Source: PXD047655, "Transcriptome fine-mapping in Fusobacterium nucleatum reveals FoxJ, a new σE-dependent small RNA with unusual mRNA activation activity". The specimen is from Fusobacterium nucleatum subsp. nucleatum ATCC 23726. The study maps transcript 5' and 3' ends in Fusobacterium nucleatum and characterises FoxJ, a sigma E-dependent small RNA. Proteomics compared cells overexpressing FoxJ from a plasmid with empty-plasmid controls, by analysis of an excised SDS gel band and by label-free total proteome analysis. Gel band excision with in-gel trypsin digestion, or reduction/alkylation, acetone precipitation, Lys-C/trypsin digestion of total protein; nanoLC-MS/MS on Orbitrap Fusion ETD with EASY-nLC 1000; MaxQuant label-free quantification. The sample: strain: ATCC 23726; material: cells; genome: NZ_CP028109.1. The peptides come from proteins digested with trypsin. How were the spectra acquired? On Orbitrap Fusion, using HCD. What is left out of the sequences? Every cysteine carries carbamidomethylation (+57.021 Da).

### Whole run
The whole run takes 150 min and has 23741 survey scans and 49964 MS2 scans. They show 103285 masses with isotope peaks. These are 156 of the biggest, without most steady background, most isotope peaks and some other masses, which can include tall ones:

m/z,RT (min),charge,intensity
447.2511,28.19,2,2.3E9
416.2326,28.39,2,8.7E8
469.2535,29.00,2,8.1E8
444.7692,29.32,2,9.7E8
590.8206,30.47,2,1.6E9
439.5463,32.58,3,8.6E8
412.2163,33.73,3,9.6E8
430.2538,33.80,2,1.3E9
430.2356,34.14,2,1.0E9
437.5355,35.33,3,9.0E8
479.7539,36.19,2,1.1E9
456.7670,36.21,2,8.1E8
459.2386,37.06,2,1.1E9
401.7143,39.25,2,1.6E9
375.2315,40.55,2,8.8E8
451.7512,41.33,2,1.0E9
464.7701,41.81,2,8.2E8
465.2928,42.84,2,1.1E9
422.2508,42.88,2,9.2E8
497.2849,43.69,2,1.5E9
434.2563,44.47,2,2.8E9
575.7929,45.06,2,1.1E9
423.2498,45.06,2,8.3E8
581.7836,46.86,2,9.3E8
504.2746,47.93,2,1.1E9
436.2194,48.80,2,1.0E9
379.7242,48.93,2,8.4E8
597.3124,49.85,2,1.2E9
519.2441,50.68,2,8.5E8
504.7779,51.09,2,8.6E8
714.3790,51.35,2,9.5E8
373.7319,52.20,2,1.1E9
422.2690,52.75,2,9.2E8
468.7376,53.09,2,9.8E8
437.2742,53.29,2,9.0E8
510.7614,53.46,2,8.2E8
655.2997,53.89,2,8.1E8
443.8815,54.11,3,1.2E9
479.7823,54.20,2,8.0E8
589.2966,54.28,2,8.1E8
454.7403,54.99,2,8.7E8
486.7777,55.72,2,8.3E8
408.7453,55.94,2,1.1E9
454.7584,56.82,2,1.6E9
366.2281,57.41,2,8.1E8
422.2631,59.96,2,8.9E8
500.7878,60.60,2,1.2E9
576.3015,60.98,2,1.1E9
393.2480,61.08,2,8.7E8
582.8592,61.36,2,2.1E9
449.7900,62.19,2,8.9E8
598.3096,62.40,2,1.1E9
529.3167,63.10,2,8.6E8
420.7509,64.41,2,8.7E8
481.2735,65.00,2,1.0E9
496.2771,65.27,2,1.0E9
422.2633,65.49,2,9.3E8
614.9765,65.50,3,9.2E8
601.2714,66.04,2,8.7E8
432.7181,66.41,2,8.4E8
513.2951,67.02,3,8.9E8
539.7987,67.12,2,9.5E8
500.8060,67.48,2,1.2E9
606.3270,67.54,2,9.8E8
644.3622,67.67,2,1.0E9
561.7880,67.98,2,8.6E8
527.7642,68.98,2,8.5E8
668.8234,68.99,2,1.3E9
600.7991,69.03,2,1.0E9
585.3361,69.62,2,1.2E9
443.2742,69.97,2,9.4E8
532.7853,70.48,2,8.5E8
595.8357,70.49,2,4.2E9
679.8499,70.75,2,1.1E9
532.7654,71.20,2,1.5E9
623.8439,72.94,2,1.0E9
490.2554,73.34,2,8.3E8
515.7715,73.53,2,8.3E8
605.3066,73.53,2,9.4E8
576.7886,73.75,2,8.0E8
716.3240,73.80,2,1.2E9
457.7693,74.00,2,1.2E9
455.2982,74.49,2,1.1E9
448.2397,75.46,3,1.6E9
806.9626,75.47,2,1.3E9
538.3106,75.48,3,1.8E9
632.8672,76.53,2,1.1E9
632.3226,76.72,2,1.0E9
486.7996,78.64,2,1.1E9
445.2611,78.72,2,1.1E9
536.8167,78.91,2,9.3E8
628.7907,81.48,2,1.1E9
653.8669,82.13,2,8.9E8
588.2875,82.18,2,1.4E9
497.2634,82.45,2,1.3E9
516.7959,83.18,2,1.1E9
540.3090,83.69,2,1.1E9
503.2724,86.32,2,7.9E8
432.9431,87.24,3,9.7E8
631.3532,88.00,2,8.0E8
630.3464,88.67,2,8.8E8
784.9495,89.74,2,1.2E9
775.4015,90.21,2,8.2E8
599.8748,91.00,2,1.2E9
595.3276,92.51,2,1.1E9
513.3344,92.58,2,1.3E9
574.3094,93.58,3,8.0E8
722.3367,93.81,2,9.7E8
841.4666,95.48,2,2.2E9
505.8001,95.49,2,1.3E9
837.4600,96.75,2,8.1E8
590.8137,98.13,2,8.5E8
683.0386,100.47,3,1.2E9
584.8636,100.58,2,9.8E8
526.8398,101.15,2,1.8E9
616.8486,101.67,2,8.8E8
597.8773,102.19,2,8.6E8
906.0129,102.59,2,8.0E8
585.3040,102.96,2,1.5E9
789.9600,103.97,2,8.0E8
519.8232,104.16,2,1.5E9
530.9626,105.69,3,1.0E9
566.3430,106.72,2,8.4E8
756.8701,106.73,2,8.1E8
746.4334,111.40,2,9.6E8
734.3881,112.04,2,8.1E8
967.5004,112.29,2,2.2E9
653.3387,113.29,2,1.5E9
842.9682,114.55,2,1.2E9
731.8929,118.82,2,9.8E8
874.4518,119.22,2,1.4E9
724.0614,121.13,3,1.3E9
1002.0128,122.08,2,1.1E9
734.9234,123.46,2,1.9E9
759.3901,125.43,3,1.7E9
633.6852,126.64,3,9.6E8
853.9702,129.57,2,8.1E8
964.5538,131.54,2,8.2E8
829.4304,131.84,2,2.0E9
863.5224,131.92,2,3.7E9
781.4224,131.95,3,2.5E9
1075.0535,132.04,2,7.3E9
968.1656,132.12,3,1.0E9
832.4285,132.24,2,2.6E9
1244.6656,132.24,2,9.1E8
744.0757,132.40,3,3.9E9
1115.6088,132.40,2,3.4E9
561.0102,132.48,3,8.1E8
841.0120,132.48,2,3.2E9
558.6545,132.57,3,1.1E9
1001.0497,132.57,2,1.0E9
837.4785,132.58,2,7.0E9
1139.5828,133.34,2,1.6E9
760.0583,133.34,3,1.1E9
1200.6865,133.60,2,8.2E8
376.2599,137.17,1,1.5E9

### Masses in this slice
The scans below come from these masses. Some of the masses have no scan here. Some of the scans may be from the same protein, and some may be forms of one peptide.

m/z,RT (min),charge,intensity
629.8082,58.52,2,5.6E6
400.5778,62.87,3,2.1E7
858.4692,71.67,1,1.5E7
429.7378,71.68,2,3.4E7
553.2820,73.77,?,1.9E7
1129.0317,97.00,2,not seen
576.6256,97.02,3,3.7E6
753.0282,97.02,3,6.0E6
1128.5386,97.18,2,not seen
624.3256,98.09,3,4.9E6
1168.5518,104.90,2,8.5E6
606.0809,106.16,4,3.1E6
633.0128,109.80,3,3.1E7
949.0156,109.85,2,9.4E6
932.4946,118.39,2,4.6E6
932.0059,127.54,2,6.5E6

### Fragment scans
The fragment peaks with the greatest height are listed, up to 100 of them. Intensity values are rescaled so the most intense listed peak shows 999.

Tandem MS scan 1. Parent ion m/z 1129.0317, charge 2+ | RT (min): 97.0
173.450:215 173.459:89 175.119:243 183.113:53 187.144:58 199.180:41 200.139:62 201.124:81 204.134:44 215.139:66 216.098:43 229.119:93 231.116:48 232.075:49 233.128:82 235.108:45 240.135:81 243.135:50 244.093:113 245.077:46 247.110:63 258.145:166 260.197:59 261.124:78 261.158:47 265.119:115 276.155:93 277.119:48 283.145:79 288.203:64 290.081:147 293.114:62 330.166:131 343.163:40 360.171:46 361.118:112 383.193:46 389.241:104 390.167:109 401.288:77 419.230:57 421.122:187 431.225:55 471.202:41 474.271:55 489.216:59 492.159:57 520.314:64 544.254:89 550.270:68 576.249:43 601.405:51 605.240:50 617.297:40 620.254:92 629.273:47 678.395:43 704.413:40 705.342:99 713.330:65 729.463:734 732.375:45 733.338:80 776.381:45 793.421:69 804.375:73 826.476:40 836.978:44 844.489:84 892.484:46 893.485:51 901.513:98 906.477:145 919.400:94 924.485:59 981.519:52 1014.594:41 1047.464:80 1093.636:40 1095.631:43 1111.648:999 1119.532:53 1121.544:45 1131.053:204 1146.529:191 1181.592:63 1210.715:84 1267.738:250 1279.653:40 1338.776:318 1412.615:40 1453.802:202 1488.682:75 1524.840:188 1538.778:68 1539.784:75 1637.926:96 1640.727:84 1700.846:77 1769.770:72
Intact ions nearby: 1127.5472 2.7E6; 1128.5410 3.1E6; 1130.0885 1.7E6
Match: EYTDNLEN[Deamidated]RFELDEVLEK
Confidence: doubtful
Not ruled out: EYTDN[Deamidated]LENRFELDEVLEK [doubtful]
Ions assigned for the first candidate: 258.145 is y2-H2O+; 265.119 is a2+; 276.155 is y2+; 293.114 is b2+; 389.241 is y3+; 732.375 is y6+; 1047.464 is b17-NH3++; 1412.615 is b11+; 1640.727 is b13+; 1769.770 is b14+

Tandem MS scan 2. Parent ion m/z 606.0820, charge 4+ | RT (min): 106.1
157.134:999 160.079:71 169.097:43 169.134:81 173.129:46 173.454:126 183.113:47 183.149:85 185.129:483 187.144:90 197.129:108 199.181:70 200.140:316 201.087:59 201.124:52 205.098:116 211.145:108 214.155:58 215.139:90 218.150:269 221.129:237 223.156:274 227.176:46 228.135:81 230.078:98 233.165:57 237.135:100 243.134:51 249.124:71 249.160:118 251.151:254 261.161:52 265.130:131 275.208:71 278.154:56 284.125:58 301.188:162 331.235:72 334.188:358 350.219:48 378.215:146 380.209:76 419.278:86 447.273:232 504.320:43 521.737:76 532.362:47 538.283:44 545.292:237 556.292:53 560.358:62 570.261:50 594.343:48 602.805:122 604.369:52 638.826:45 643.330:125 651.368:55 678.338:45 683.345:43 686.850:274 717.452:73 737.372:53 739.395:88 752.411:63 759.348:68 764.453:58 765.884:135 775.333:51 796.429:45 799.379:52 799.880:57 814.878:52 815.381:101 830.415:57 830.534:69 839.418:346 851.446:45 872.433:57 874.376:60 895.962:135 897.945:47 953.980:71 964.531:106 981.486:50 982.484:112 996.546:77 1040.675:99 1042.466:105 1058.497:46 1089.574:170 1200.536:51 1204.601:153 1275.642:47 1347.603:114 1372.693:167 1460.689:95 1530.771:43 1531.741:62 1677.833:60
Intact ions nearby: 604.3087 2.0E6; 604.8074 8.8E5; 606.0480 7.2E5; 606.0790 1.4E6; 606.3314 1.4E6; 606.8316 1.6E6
Match: unidentified

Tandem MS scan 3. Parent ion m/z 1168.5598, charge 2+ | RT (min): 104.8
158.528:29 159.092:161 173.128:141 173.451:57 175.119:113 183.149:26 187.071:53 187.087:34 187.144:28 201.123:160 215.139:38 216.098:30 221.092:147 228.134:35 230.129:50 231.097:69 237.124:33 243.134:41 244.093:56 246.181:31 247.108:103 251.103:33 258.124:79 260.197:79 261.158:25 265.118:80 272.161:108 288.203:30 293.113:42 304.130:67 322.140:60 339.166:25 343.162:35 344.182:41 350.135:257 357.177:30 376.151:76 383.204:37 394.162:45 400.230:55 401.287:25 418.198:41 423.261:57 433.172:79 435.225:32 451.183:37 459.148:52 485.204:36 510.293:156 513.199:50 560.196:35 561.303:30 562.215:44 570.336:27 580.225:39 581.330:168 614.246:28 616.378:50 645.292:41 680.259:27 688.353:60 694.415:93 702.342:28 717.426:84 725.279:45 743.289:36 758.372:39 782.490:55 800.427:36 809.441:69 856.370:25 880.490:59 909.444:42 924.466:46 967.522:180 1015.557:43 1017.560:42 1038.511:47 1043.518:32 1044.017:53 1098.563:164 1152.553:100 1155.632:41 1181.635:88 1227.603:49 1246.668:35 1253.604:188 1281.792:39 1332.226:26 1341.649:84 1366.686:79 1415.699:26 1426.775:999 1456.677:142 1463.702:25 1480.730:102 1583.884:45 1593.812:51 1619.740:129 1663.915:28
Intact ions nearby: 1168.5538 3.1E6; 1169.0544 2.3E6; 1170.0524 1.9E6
Match: YGEYTELNLTNNDDIASYLK
Confidence: fairly confident
Ions assigned: 221.092 is b2+; 260.197 is y2+; 272.161 is int(IAS); 322.140 is a3+; 339.166 is int(ELN-H2O); 344.182 is int(TEL); 350.135 is b3+; 357.177 is int(ELN); 376.151 is int(EYT-H2O); 394.162 is int(EYT); 423.261 is y3+; 435.225 is int(IASY); 451.183 is int(GEYT); 459.148 is int(NNDD); 485.204 is a4+; 510.293 is y4+; 513.199 is b4+; 581.330 is y5+; 614.246 is b5+; 694.415 is y6+; 725.279 is b6-H2O+; 743.289 is b6+; 809.441 is y7+; 856.370 is b7+; 924.466 is y8+; 1038.511 is y9+; 1152.553 is y10+; 1253.604 is y11+; 1366.686 is y12+; 1463.702 is y13-NH3+; 1480.730 is y13+; 1593.812 is y14+

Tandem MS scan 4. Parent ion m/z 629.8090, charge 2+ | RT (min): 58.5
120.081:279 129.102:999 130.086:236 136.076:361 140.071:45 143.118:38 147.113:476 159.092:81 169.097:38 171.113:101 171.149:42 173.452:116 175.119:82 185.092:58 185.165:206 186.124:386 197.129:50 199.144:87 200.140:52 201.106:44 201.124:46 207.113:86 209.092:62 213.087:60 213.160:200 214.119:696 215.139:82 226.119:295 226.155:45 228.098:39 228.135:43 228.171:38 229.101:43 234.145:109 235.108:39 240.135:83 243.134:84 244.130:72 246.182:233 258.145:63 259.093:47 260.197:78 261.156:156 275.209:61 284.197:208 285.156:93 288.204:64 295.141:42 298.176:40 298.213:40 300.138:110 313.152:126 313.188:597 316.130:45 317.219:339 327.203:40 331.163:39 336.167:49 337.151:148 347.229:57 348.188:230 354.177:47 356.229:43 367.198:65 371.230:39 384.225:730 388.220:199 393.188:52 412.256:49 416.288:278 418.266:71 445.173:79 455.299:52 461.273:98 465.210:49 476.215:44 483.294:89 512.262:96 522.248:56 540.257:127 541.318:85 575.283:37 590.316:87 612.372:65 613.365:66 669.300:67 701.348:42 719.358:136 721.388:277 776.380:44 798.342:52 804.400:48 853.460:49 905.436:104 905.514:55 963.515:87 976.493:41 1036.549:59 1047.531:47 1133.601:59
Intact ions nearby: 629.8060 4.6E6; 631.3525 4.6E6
Match: [Gln->pyro-Glu]-QNKWEEISNK
Confidence: confident
Ions assigned: 129.102 is y1-H2O+; 130.086 is y1-NH3+; 147.113 is y1+; 159.092 is W immonium; 244.130 is y2-NH3+; 261.156 is y2+; 331.163 is y3-NH3+; 336.167 is b3-H2O+; 337.151 is b3-NH3+; 348.188 is y3+; 354.177 is b3+; 461.273 is y4+; 512.262 is a4+; 522.248 is b4-H2O+; 540.257 is b4+; 590.316 is y5+; 669.300 is b5+; 701.348 is y6-H2O+; 719.358 is y6+; 798.342 is b6+; 905.436 is y7+

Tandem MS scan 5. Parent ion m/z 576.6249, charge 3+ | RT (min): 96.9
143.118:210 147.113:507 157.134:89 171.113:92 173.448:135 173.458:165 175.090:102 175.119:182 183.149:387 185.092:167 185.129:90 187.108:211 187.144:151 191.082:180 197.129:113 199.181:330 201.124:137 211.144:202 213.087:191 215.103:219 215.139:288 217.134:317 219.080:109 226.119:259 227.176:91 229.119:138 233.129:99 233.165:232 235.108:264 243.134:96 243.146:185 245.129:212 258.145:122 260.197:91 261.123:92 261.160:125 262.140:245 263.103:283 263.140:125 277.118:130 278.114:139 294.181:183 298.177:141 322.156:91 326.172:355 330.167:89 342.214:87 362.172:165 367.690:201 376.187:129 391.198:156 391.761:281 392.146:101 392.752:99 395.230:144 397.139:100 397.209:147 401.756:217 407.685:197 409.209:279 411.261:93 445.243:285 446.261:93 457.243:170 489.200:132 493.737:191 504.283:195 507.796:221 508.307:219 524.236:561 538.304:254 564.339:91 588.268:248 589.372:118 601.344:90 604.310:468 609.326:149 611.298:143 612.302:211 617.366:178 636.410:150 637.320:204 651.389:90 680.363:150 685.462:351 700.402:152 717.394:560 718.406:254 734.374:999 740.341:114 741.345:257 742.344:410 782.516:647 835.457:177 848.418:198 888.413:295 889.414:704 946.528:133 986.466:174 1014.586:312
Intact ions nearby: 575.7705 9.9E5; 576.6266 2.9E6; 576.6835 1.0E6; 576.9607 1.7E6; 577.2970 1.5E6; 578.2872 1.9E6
Match: NKVDFLYNPIDFDK
Confidence: confident
Ions assigned: 147.113 is y1+; 226.119 is b2-NH3+; 243.146 is b2+; 262.140 is y2+; 326.172 is int(PID); 342.214 is b3+; 362.172 is int(VDF); 367.690 is y6++; 376.187 is int(DFL); 391.198 is y3-H2O+; 409.209 is y3+; 457.243 is b4+; 524.236 is y4+; 588.268 is int(PIDFD); 604.310 is b5+; 637.320 is y5+; 717.394 is b6+; 734.374 is y6+; 848.418 is y7+

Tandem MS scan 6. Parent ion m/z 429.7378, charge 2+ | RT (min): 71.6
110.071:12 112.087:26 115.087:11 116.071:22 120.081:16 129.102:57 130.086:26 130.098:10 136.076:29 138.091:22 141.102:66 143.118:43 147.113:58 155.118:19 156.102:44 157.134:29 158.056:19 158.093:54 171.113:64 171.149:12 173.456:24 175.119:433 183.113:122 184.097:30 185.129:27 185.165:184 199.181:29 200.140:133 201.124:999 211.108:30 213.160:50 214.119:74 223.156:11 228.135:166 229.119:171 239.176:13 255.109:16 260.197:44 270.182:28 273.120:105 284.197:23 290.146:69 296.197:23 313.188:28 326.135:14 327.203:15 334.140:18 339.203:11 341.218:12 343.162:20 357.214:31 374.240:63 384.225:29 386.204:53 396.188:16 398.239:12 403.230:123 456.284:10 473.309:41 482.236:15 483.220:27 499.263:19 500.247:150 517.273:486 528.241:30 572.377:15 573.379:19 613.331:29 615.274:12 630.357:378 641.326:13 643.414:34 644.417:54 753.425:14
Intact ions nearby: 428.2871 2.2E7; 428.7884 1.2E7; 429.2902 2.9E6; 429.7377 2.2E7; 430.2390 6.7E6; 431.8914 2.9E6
Match: DLINLDR
Confidence: fairly confident
Ions assigned: 112.087 is R-NH3 immonium; 158.093 is y1-NH3+; 175.119 is y1+; 200.140 is int(IN-CO); 201.124 is a2+; 211.108 is b2-H2O+; 228.135 is int(IN); 229.119 is b2+; 273.120 is y2-NH3+; 290.146 is y2+; 341.218 is int(LIN); 343.162 is int(NLD); 386.204 is y3-NH3+; 403.230 is y3+; 499.263 is y4-H2O+; 500.247 is y4-NH3+; 517.273 is y4+; 613.331 is y5-NH3+; 630.357 is y5+
Probable co-eluting peptide: VLAVVNLK, 2+, precursor 428.29. Ions: 147.113 is y1+; 213.160 is b2+; 260.197 is y2+; 284.197 is b3+; 374.240 is y3+; 473.309 is y4+; 572.377 is y5+; 643.414 is y6+

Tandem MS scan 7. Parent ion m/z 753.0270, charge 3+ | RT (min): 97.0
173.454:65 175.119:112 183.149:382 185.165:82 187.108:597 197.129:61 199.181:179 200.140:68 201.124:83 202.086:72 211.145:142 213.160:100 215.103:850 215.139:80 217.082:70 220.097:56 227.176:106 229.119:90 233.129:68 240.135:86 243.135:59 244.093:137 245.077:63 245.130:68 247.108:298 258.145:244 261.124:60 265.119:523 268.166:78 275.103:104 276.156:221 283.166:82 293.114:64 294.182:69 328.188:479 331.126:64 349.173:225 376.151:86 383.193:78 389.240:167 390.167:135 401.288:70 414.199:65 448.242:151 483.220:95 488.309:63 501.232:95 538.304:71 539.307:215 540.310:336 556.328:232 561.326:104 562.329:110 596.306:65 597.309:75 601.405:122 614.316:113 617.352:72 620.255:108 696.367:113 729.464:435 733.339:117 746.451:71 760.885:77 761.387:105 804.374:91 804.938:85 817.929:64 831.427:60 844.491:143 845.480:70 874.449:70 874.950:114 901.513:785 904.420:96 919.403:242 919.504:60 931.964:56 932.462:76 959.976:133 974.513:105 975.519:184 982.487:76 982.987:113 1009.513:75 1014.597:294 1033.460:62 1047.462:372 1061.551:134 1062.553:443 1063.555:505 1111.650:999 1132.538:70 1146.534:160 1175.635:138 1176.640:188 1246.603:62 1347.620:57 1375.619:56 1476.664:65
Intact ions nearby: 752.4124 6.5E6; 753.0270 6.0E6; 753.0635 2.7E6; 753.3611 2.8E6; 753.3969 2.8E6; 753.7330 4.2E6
Match: EYTDNLENRFELDEVLEK with an M+1 precursor
Confidence: fairly confident
Ions assigned: 258.145 is y2-H2O+; 265.119 is a2+; 275.103 is b2-H2O+; 276.156 is y2+; 293.114 is b2+; 376.151 is b3-H2O+; 389.240 is y3+; 488.309 is y4+; 617.352 is y5+; 696.367 is y11++; 760.885 is y12++; 761.387 is y12++ 13C; 874.449 is y14++; 874.950 is y14++ 13C; 931.964 is y15++; 932.462 is y15++ 13C; 974.513 is y8+; 975.519 is y8+ 13C; 982.487 is y16++; 982.987 is y16++ 13C

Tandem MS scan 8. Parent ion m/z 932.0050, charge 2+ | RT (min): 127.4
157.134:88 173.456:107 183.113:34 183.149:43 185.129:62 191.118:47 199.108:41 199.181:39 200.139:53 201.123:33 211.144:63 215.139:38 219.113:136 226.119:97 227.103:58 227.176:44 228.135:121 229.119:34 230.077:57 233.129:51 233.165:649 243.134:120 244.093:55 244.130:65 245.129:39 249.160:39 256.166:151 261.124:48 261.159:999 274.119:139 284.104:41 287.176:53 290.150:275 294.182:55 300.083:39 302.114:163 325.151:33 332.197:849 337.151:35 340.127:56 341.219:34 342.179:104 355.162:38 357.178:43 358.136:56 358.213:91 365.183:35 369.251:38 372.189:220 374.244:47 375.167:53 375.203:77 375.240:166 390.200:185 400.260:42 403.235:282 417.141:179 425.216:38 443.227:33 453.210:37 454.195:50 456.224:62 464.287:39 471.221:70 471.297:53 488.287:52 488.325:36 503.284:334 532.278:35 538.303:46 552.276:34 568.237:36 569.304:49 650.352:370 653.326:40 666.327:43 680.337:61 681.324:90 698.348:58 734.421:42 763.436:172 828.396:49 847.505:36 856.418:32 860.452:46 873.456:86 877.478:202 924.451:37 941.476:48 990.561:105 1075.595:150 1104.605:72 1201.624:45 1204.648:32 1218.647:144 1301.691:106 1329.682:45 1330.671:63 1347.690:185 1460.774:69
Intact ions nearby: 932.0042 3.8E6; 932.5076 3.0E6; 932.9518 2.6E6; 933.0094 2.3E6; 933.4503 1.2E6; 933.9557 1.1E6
Match: LFAAIENNLNLFLENK
Confidence: confident
Ions assigned: 157.134 is int(AI-CO); 185.129 is int(AI); 191.118 is int(FA-CO); 200.139 is int(NL-CO); 215.139 is int(IE-CO); 219.113 is int(FA); 228.135 is int(NL); 233.165 is a2+; 243.134 is int(IE); 244.093 is int(EN); 244.130 is y2-NH3+; 256.166 is int(AAI); 261.159 is b2+; 290.150 is int(FAA); 332.197 is b3+; 340.127 is int(ENN-H2O); 341.219 is int(LNL); 342.179 is int(NNL); 357.178 is int(IEN); 358.136 is int(ENN); 372.189 is y3-H2O+; 374.244 is int(LFL); 375.203 is int(NLF); 375.240 is a4+; 390.200 is y3+; 403.235 is b4+; 456.224 is int(NNLN); 471.221 is int(IENN); 488.287 is int(LNLF); 503.284 is y4+; 650.352 is y5+; 763.436 is y6+; 856.418 is b8-NH3+; 860.452 is y7-NH3+; 877.478 is y7+; 990.561 is y8+; 1104.605 is y9+; 1201.624 is y10-NH3+; 1218.647 is y10+; 1329.682 is y11-H2O+; 1330.671 is y11-NH3+; 1347.690 is y11+; 1460.774 is y12+
Probable co-eluting peptide: DWDFPEPMLNGVAVFK, 2+, precursor 932.95. Ions: 294.182 is y2+; 302.114 is b2+; 417.141 is b3+; 464.287 is y4+; 734.421 is y7+; 847.505 is y8+; 1075.595 is y10+; 1204.648 is y11+; 1301.691 is y12+

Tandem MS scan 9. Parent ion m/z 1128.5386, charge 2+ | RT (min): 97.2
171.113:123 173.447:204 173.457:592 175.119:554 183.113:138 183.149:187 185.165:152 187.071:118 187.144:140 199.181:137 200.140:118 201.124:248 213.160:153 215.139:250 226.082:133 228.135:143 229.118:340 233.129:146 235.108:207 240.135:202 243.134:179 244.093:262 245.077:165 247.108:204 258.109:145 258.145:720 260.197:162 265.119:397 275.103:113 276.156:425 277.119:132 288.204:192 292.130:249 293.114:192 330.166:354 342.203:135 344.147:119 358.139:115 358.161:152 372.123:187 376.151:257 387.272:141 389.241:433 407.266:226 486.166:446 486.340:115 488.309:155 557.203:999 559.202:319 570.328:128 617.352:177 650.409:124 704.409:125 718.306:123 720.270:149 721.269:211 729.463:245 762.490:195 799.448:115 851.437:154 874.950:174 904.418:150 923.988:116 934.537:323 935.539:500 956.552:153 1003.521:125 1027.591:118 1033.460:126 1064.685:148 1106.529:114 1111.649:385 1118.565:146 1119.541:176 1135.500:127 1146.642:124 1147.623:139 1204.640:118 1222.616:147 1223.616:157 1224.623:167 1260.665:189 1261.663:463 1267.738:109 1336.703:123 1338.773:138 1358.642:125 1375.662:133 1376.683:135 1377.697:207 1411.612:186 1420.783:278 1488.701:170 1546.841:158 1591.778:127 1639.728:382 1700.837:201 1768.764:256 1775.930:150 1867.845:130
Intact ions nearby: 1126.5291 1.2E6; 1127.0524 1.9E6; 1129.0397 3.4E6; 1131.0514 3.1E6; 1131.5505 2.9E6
Match: EYTDNLENRFELDEVLEK
Confidence: fairly confident
Ions assigned: 258.145 is y2-H2O+; 265.119 is a2+; 275.103 is b2-H2O+; 276.156 is y2+; 293.114 is b2+; 342.203 is int(EVL); 344.147 is int(DEV); 358.161 is int(ELD); 376.151 is b3-H2O+; 389.241 is y3+; 488.309 is y4+; 617.352 is y5+; 718.306 is b6-H2O+; 1119.541 is p-H2O++; 1135.500 is b9+; 1411.612 is b11+; 1639.728 is b13+; 1768.764 is b14+; 1867.845 is b15+

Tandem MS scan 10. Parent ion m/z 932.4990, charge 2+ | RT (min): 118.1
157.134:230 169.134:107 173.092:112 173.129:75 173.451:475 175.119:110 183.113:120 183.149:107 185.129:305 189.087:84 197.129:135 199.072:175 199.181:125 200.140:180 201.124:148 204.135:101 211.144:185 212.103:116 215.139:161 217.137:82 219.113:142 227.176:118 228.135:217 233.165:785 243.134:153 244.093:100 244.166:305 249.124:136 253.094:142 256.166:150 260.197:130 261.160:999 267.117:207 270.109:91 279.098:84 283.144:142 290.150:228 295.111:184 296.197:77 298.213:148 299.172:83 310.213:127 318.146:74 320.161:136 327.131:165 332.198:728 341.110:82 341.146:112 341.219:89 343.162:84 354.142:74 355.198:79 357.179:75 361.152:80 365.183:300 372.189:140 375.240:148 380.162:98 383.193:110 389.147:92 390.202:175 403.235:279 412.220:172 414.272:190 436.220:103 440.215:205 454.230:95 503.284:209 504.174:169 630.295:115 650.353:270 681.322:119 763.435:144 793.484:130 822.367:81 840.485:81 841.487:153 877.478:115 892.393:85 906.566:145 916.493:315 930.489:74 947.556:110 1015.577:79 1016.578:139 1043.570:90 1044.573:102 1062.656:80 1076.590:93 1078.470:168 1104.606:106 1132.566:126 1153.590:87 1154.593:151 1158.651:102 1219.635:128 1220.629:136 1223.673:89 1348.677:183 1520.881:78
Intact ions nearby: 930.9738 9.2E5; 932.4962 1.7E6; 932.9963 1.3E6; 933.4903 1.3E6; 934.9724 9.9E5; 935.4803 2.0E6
Relative to scan 8, the neutral mass is about 0.99 Da heavier. Shared peaks include that scan's b3+, b4+, y3+, y4+, y5+, y6+, y7+ and y9+. Moved by the same mass: scan 8's y10+ to 1219.635, y11+ to 1348.677.
Match: LFAAIEN[Deamidated]NLNLFLENK
Confidence: fairly confident
Ions assigned: 233.165 is a2+; 256.166 is int(AAI); 261.160 is b2+; 290.150 is int(FAA); 332.198 is b3+; 341.219 is int(LNL); 343.162 is int(N[Deamidated]NL); 357.179 is int(LEN); 372.189 is y3-H2O+; 375.240 is a4+; 390.202 is y3+; 403.235 is b4+; 503.284 is y4+; 650.353 is y5+; 763.435 is y6+; 877.478 is y7+; 1104.606 is y9+; 1219.635 is y10+; 1220.629 is y10+ 13C; 1348.677 is y11+

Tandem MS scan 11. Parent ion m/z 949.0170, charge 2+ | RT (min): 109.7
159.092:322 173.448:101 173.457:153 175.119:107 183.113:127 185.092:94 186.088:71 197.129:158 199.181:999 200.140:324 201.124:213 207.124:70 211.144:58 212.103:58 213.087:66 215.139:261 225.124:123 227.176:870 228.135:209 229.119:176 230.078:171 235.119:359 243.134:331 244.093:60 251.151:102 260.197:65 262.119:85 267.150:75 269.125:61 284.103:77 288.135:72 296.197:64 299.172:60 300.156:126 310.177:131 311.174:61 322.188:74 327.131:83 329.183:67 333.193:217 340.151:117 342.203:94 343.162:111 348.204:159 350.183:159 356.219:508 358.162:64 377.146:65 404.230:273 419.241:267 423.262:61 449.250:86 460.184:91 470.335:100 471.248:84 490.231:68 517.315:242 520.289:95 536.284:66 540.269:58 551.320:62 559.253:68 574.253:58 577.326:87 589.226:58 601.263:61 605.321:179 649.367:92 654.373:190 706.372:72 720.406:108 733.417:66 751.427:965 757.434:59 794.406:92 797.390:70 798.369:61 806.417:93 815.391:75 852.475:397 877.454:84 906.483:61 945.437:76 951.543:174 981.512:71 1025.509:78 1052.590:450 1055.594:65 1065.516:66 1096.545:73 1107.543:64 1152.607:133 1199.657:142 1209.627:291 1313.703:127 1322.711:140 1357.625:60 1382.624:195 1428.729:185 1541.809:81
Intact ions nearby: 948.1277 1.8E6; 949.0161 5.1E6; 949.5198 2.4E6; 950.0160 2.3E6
Match: LLELDNFTVTPHLAWK
Confidence: confident
Ions assigned: 159.092 is W immonium; 183.113 is int(TV-H2O); 199.181 is a2+; 201.124 is int(TV); 207.124 is int(PH-CO); 215.139 is int(LE-CO); 225.124 is int(LE-H2O); 227.176 is b2+; 229.119 is int(LD); 230.078 is int(DN); 235.119 is int(PH); 243.134 is int(LE); 251.151 is int(HL); 262.119 is int(NF); 322.188 is int(HLA); 333.193 is y2+; 340.151 is int(ELD-H2O); 343.162 is int(LDN); 348.204 is int(PHL); 356.219 is b3+; 358.162 is int(ELD); 377.146 is int(DNF); 404.230 is y3+; 419.241 is int(PHLA); 449.250 is int(TPHL); 471.248 is int(LELD); 490.231 is int(LDNF); 517.315 is y4+; 605.321 is int(PHLAW); 654.373 is y5+; 751.427 is y6+; 852.475 is y7+; 951.543 is y8+; 1052.590 is y9+; 1199.657 is y10+; 1313.703 is y11+; 1428.729 is y12+; 1541.809 is y13+

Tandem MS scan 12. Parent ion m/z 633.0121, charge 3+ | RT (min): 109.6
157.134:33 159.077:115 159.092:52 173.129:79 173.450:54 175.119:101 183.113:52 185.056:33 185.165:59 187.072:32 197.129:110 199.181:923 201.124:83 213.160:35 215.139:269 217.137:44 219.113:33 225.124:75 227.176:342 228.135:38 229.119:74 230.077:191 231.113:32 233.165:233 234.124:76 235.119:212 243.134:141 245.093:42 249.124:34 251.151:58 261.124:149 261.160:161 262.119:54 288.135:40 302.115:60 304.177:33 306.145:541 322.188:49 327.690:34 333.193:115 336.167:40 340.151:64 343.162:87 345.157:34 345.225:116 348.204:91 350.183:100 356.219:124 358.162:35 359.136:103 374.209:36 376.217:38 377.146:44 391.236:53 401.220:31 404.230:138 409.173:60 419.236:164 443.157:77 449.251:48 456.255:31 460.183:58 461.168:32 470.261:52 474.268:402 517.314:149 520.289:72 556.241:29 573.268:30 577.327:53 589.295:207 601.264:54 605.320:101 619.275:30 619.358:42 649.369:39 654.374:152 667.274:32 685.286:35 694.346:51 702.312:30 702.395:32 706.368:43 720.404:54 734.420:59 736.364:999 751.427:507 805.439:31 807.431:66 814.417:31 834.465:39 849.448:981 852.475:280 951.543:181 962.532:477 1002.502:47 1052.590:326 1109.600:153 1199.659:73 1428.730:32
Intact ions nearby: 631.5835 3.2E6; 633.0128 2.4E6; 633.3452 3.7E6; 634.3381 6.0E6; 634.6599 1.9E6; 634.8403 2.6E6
Same neutral mass as scan 11, at another charge and at about the same time. Shared peaks include scan 11's y4+, y5+, y6+, y7+, y8+, y9+, y10+ and y12+.
Match: LLELDNFTVTPHLAWK
Confidence: confident
Ions assigned: 159.092 is W immonium; 199.181 is a2+; 227.176 is b2+; 322.188 is int(HLA); 327.690 is y5++; 333.193 is y2+; 336.167 is int(TPH); 340.151 is int(ELD-H2O); 343.162 is int(LDN); 348.204 is int(PHL); 356.219 is b3+; 358.162 is int(ELD); 376.217 is y6++; 377.146 is int(DNF); 404.230 is y3+; 449.251 is int(TPHL); 517.314 is y4+; 605.320 is int(PHLAW); 654.374 is y5+; 751.427 is y6+; 834.465 is y7-H2O+; 852.475 is y7+; 951.543 is y8+; 1052.590 is y9+; 1199.659 is y10+; 1428.730 is y12+

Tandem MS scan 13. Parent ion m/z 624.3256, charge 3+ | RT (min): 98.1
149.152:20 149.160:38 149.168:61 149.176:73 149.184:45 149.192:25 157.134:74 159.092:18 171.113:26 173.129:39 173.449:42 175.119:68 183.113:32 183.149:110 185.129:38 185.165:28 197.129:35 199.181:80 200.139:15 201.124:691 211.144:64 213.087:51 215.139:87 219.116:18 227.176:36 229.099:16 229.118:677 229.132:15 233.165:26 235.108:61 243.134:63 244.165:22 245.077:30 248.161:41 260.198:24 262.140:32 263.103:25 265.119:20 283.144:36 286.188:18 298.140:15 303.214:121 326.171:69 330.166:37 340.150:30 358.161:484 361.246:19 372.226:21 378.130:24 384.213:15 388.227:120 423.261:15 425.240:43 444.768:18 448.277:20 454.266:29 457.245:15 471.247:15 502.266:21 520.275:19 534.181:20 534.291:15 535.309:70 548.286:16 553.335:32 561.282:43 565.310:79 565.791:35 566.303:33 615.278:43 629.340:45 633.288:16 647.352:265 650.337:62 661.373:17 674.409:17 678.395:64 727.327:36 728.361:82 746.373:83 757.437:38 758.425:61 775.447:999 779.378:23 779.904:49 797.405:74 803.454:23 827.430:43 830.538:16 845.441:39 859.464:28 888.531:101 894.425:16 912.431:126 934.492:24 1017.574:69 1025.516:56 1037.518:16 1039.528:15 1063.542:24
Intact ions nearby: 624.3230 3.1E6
Match: EYKPDIVIDFDSSLTK with an M+1 precursor
Confidence: fairly confident
Ions assigned: 248.161 is y2+; 265.119 is a2+; 361.246 is y3+; 448.277 is y4+; 535.309 is y5+; 615.278 is b5-H2O+; 633.288 is b5+; 650.337 is y6+; 728.361 is b6-H2O+; 746.373 is b6+; 797.405 is y7+; 827.430 is b7-H2O+; 845.441 is b7+; 894.425 is y8-H2O+; 912.431 is y8+; 1025.516 is y9+

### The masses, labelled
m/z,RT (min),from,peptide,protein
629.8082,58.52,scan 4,[Gln->pyro-Glu]-QNKWEEISNK,D-3-phosphoglycerate dehydrogenase (Q8REX0)
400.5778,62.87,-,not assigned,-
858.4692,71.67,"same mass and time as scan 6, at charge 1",DLINLDR,D-3-phosphoglycerate dehydrogenase (Q8REX0)
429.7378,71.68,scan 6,DLINLDR,D-3-phosphoglycerate dehydrogenase (Q8REX0)
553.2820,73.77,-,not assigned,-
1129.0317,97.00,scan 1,EYTDNLEN[Deamidated]RFELDEVLEK (only a guess),"D-3-phosphoglycerate dehydrogenase (Q8REX0), if the peptide is right"
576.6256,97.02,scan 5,NKVDFLYNPIDFDK,"Glycosyltransferase, group 1 family protein (D5RB39)"
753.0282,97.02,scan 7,EYTDNLENRFELDEVLEK with an M+1 precursor,D-3-phosphoglycerate dehydrogenase (Q8REX0)
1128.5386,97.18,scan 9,EYTDNLENRFELDEVLEK,D-3-phosphoglycerate dehydrogenase (Q8REX0)
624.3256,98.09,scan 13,EYKPDIVIDFDSSLTK with an M+1 precursor,"Glycosyltransferase, group 1 family protein (D5RB39)"
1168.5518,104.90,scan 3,YGEYTELNLTNNDDIASYLK,D-3-phosphoglycerate dehydrogenase (Q8REX0)
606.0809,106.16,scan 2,not assigned,-
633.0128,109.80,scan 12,LLELDNFTVTPHLAWK,D-3-phosphoglycerate dehydrogenase (Q8REX0)
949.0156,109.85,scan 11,LLELDNFTVTPHLAWK,D-3-phosphoglycerate dehydrogenase (Q8REX0)
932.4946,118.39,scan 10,LFAAIEN[Deamidated]NLNLFLENK,D-3-phosphoglycerate dehydrogenase (Q8REX0)
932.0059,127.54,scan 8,LFAAIENNLNLFLENK,D-3-phosphoglycerate dehydrogenase (Q8REX0)

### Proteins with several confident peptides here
- Scans 3, 4, 6, 7, 8, 9, 10, 11 and 12: 6 peptides of D-3-phosphoglycerate dehydrogenase (FN0965, Q8REX0). These scans cover residues 28-47, 130-139, 185-202, 218-224, 276-291 and 299-314 of its 321 residues. Scan 1 may belong here too.
- Scans 5 and 13: 2 peptides of Glycosyltransferase, group 1 family protein (HMPREF0397_0424, D5RB39). These scans cover residues 107-122 and 183-196 of its 381 residues.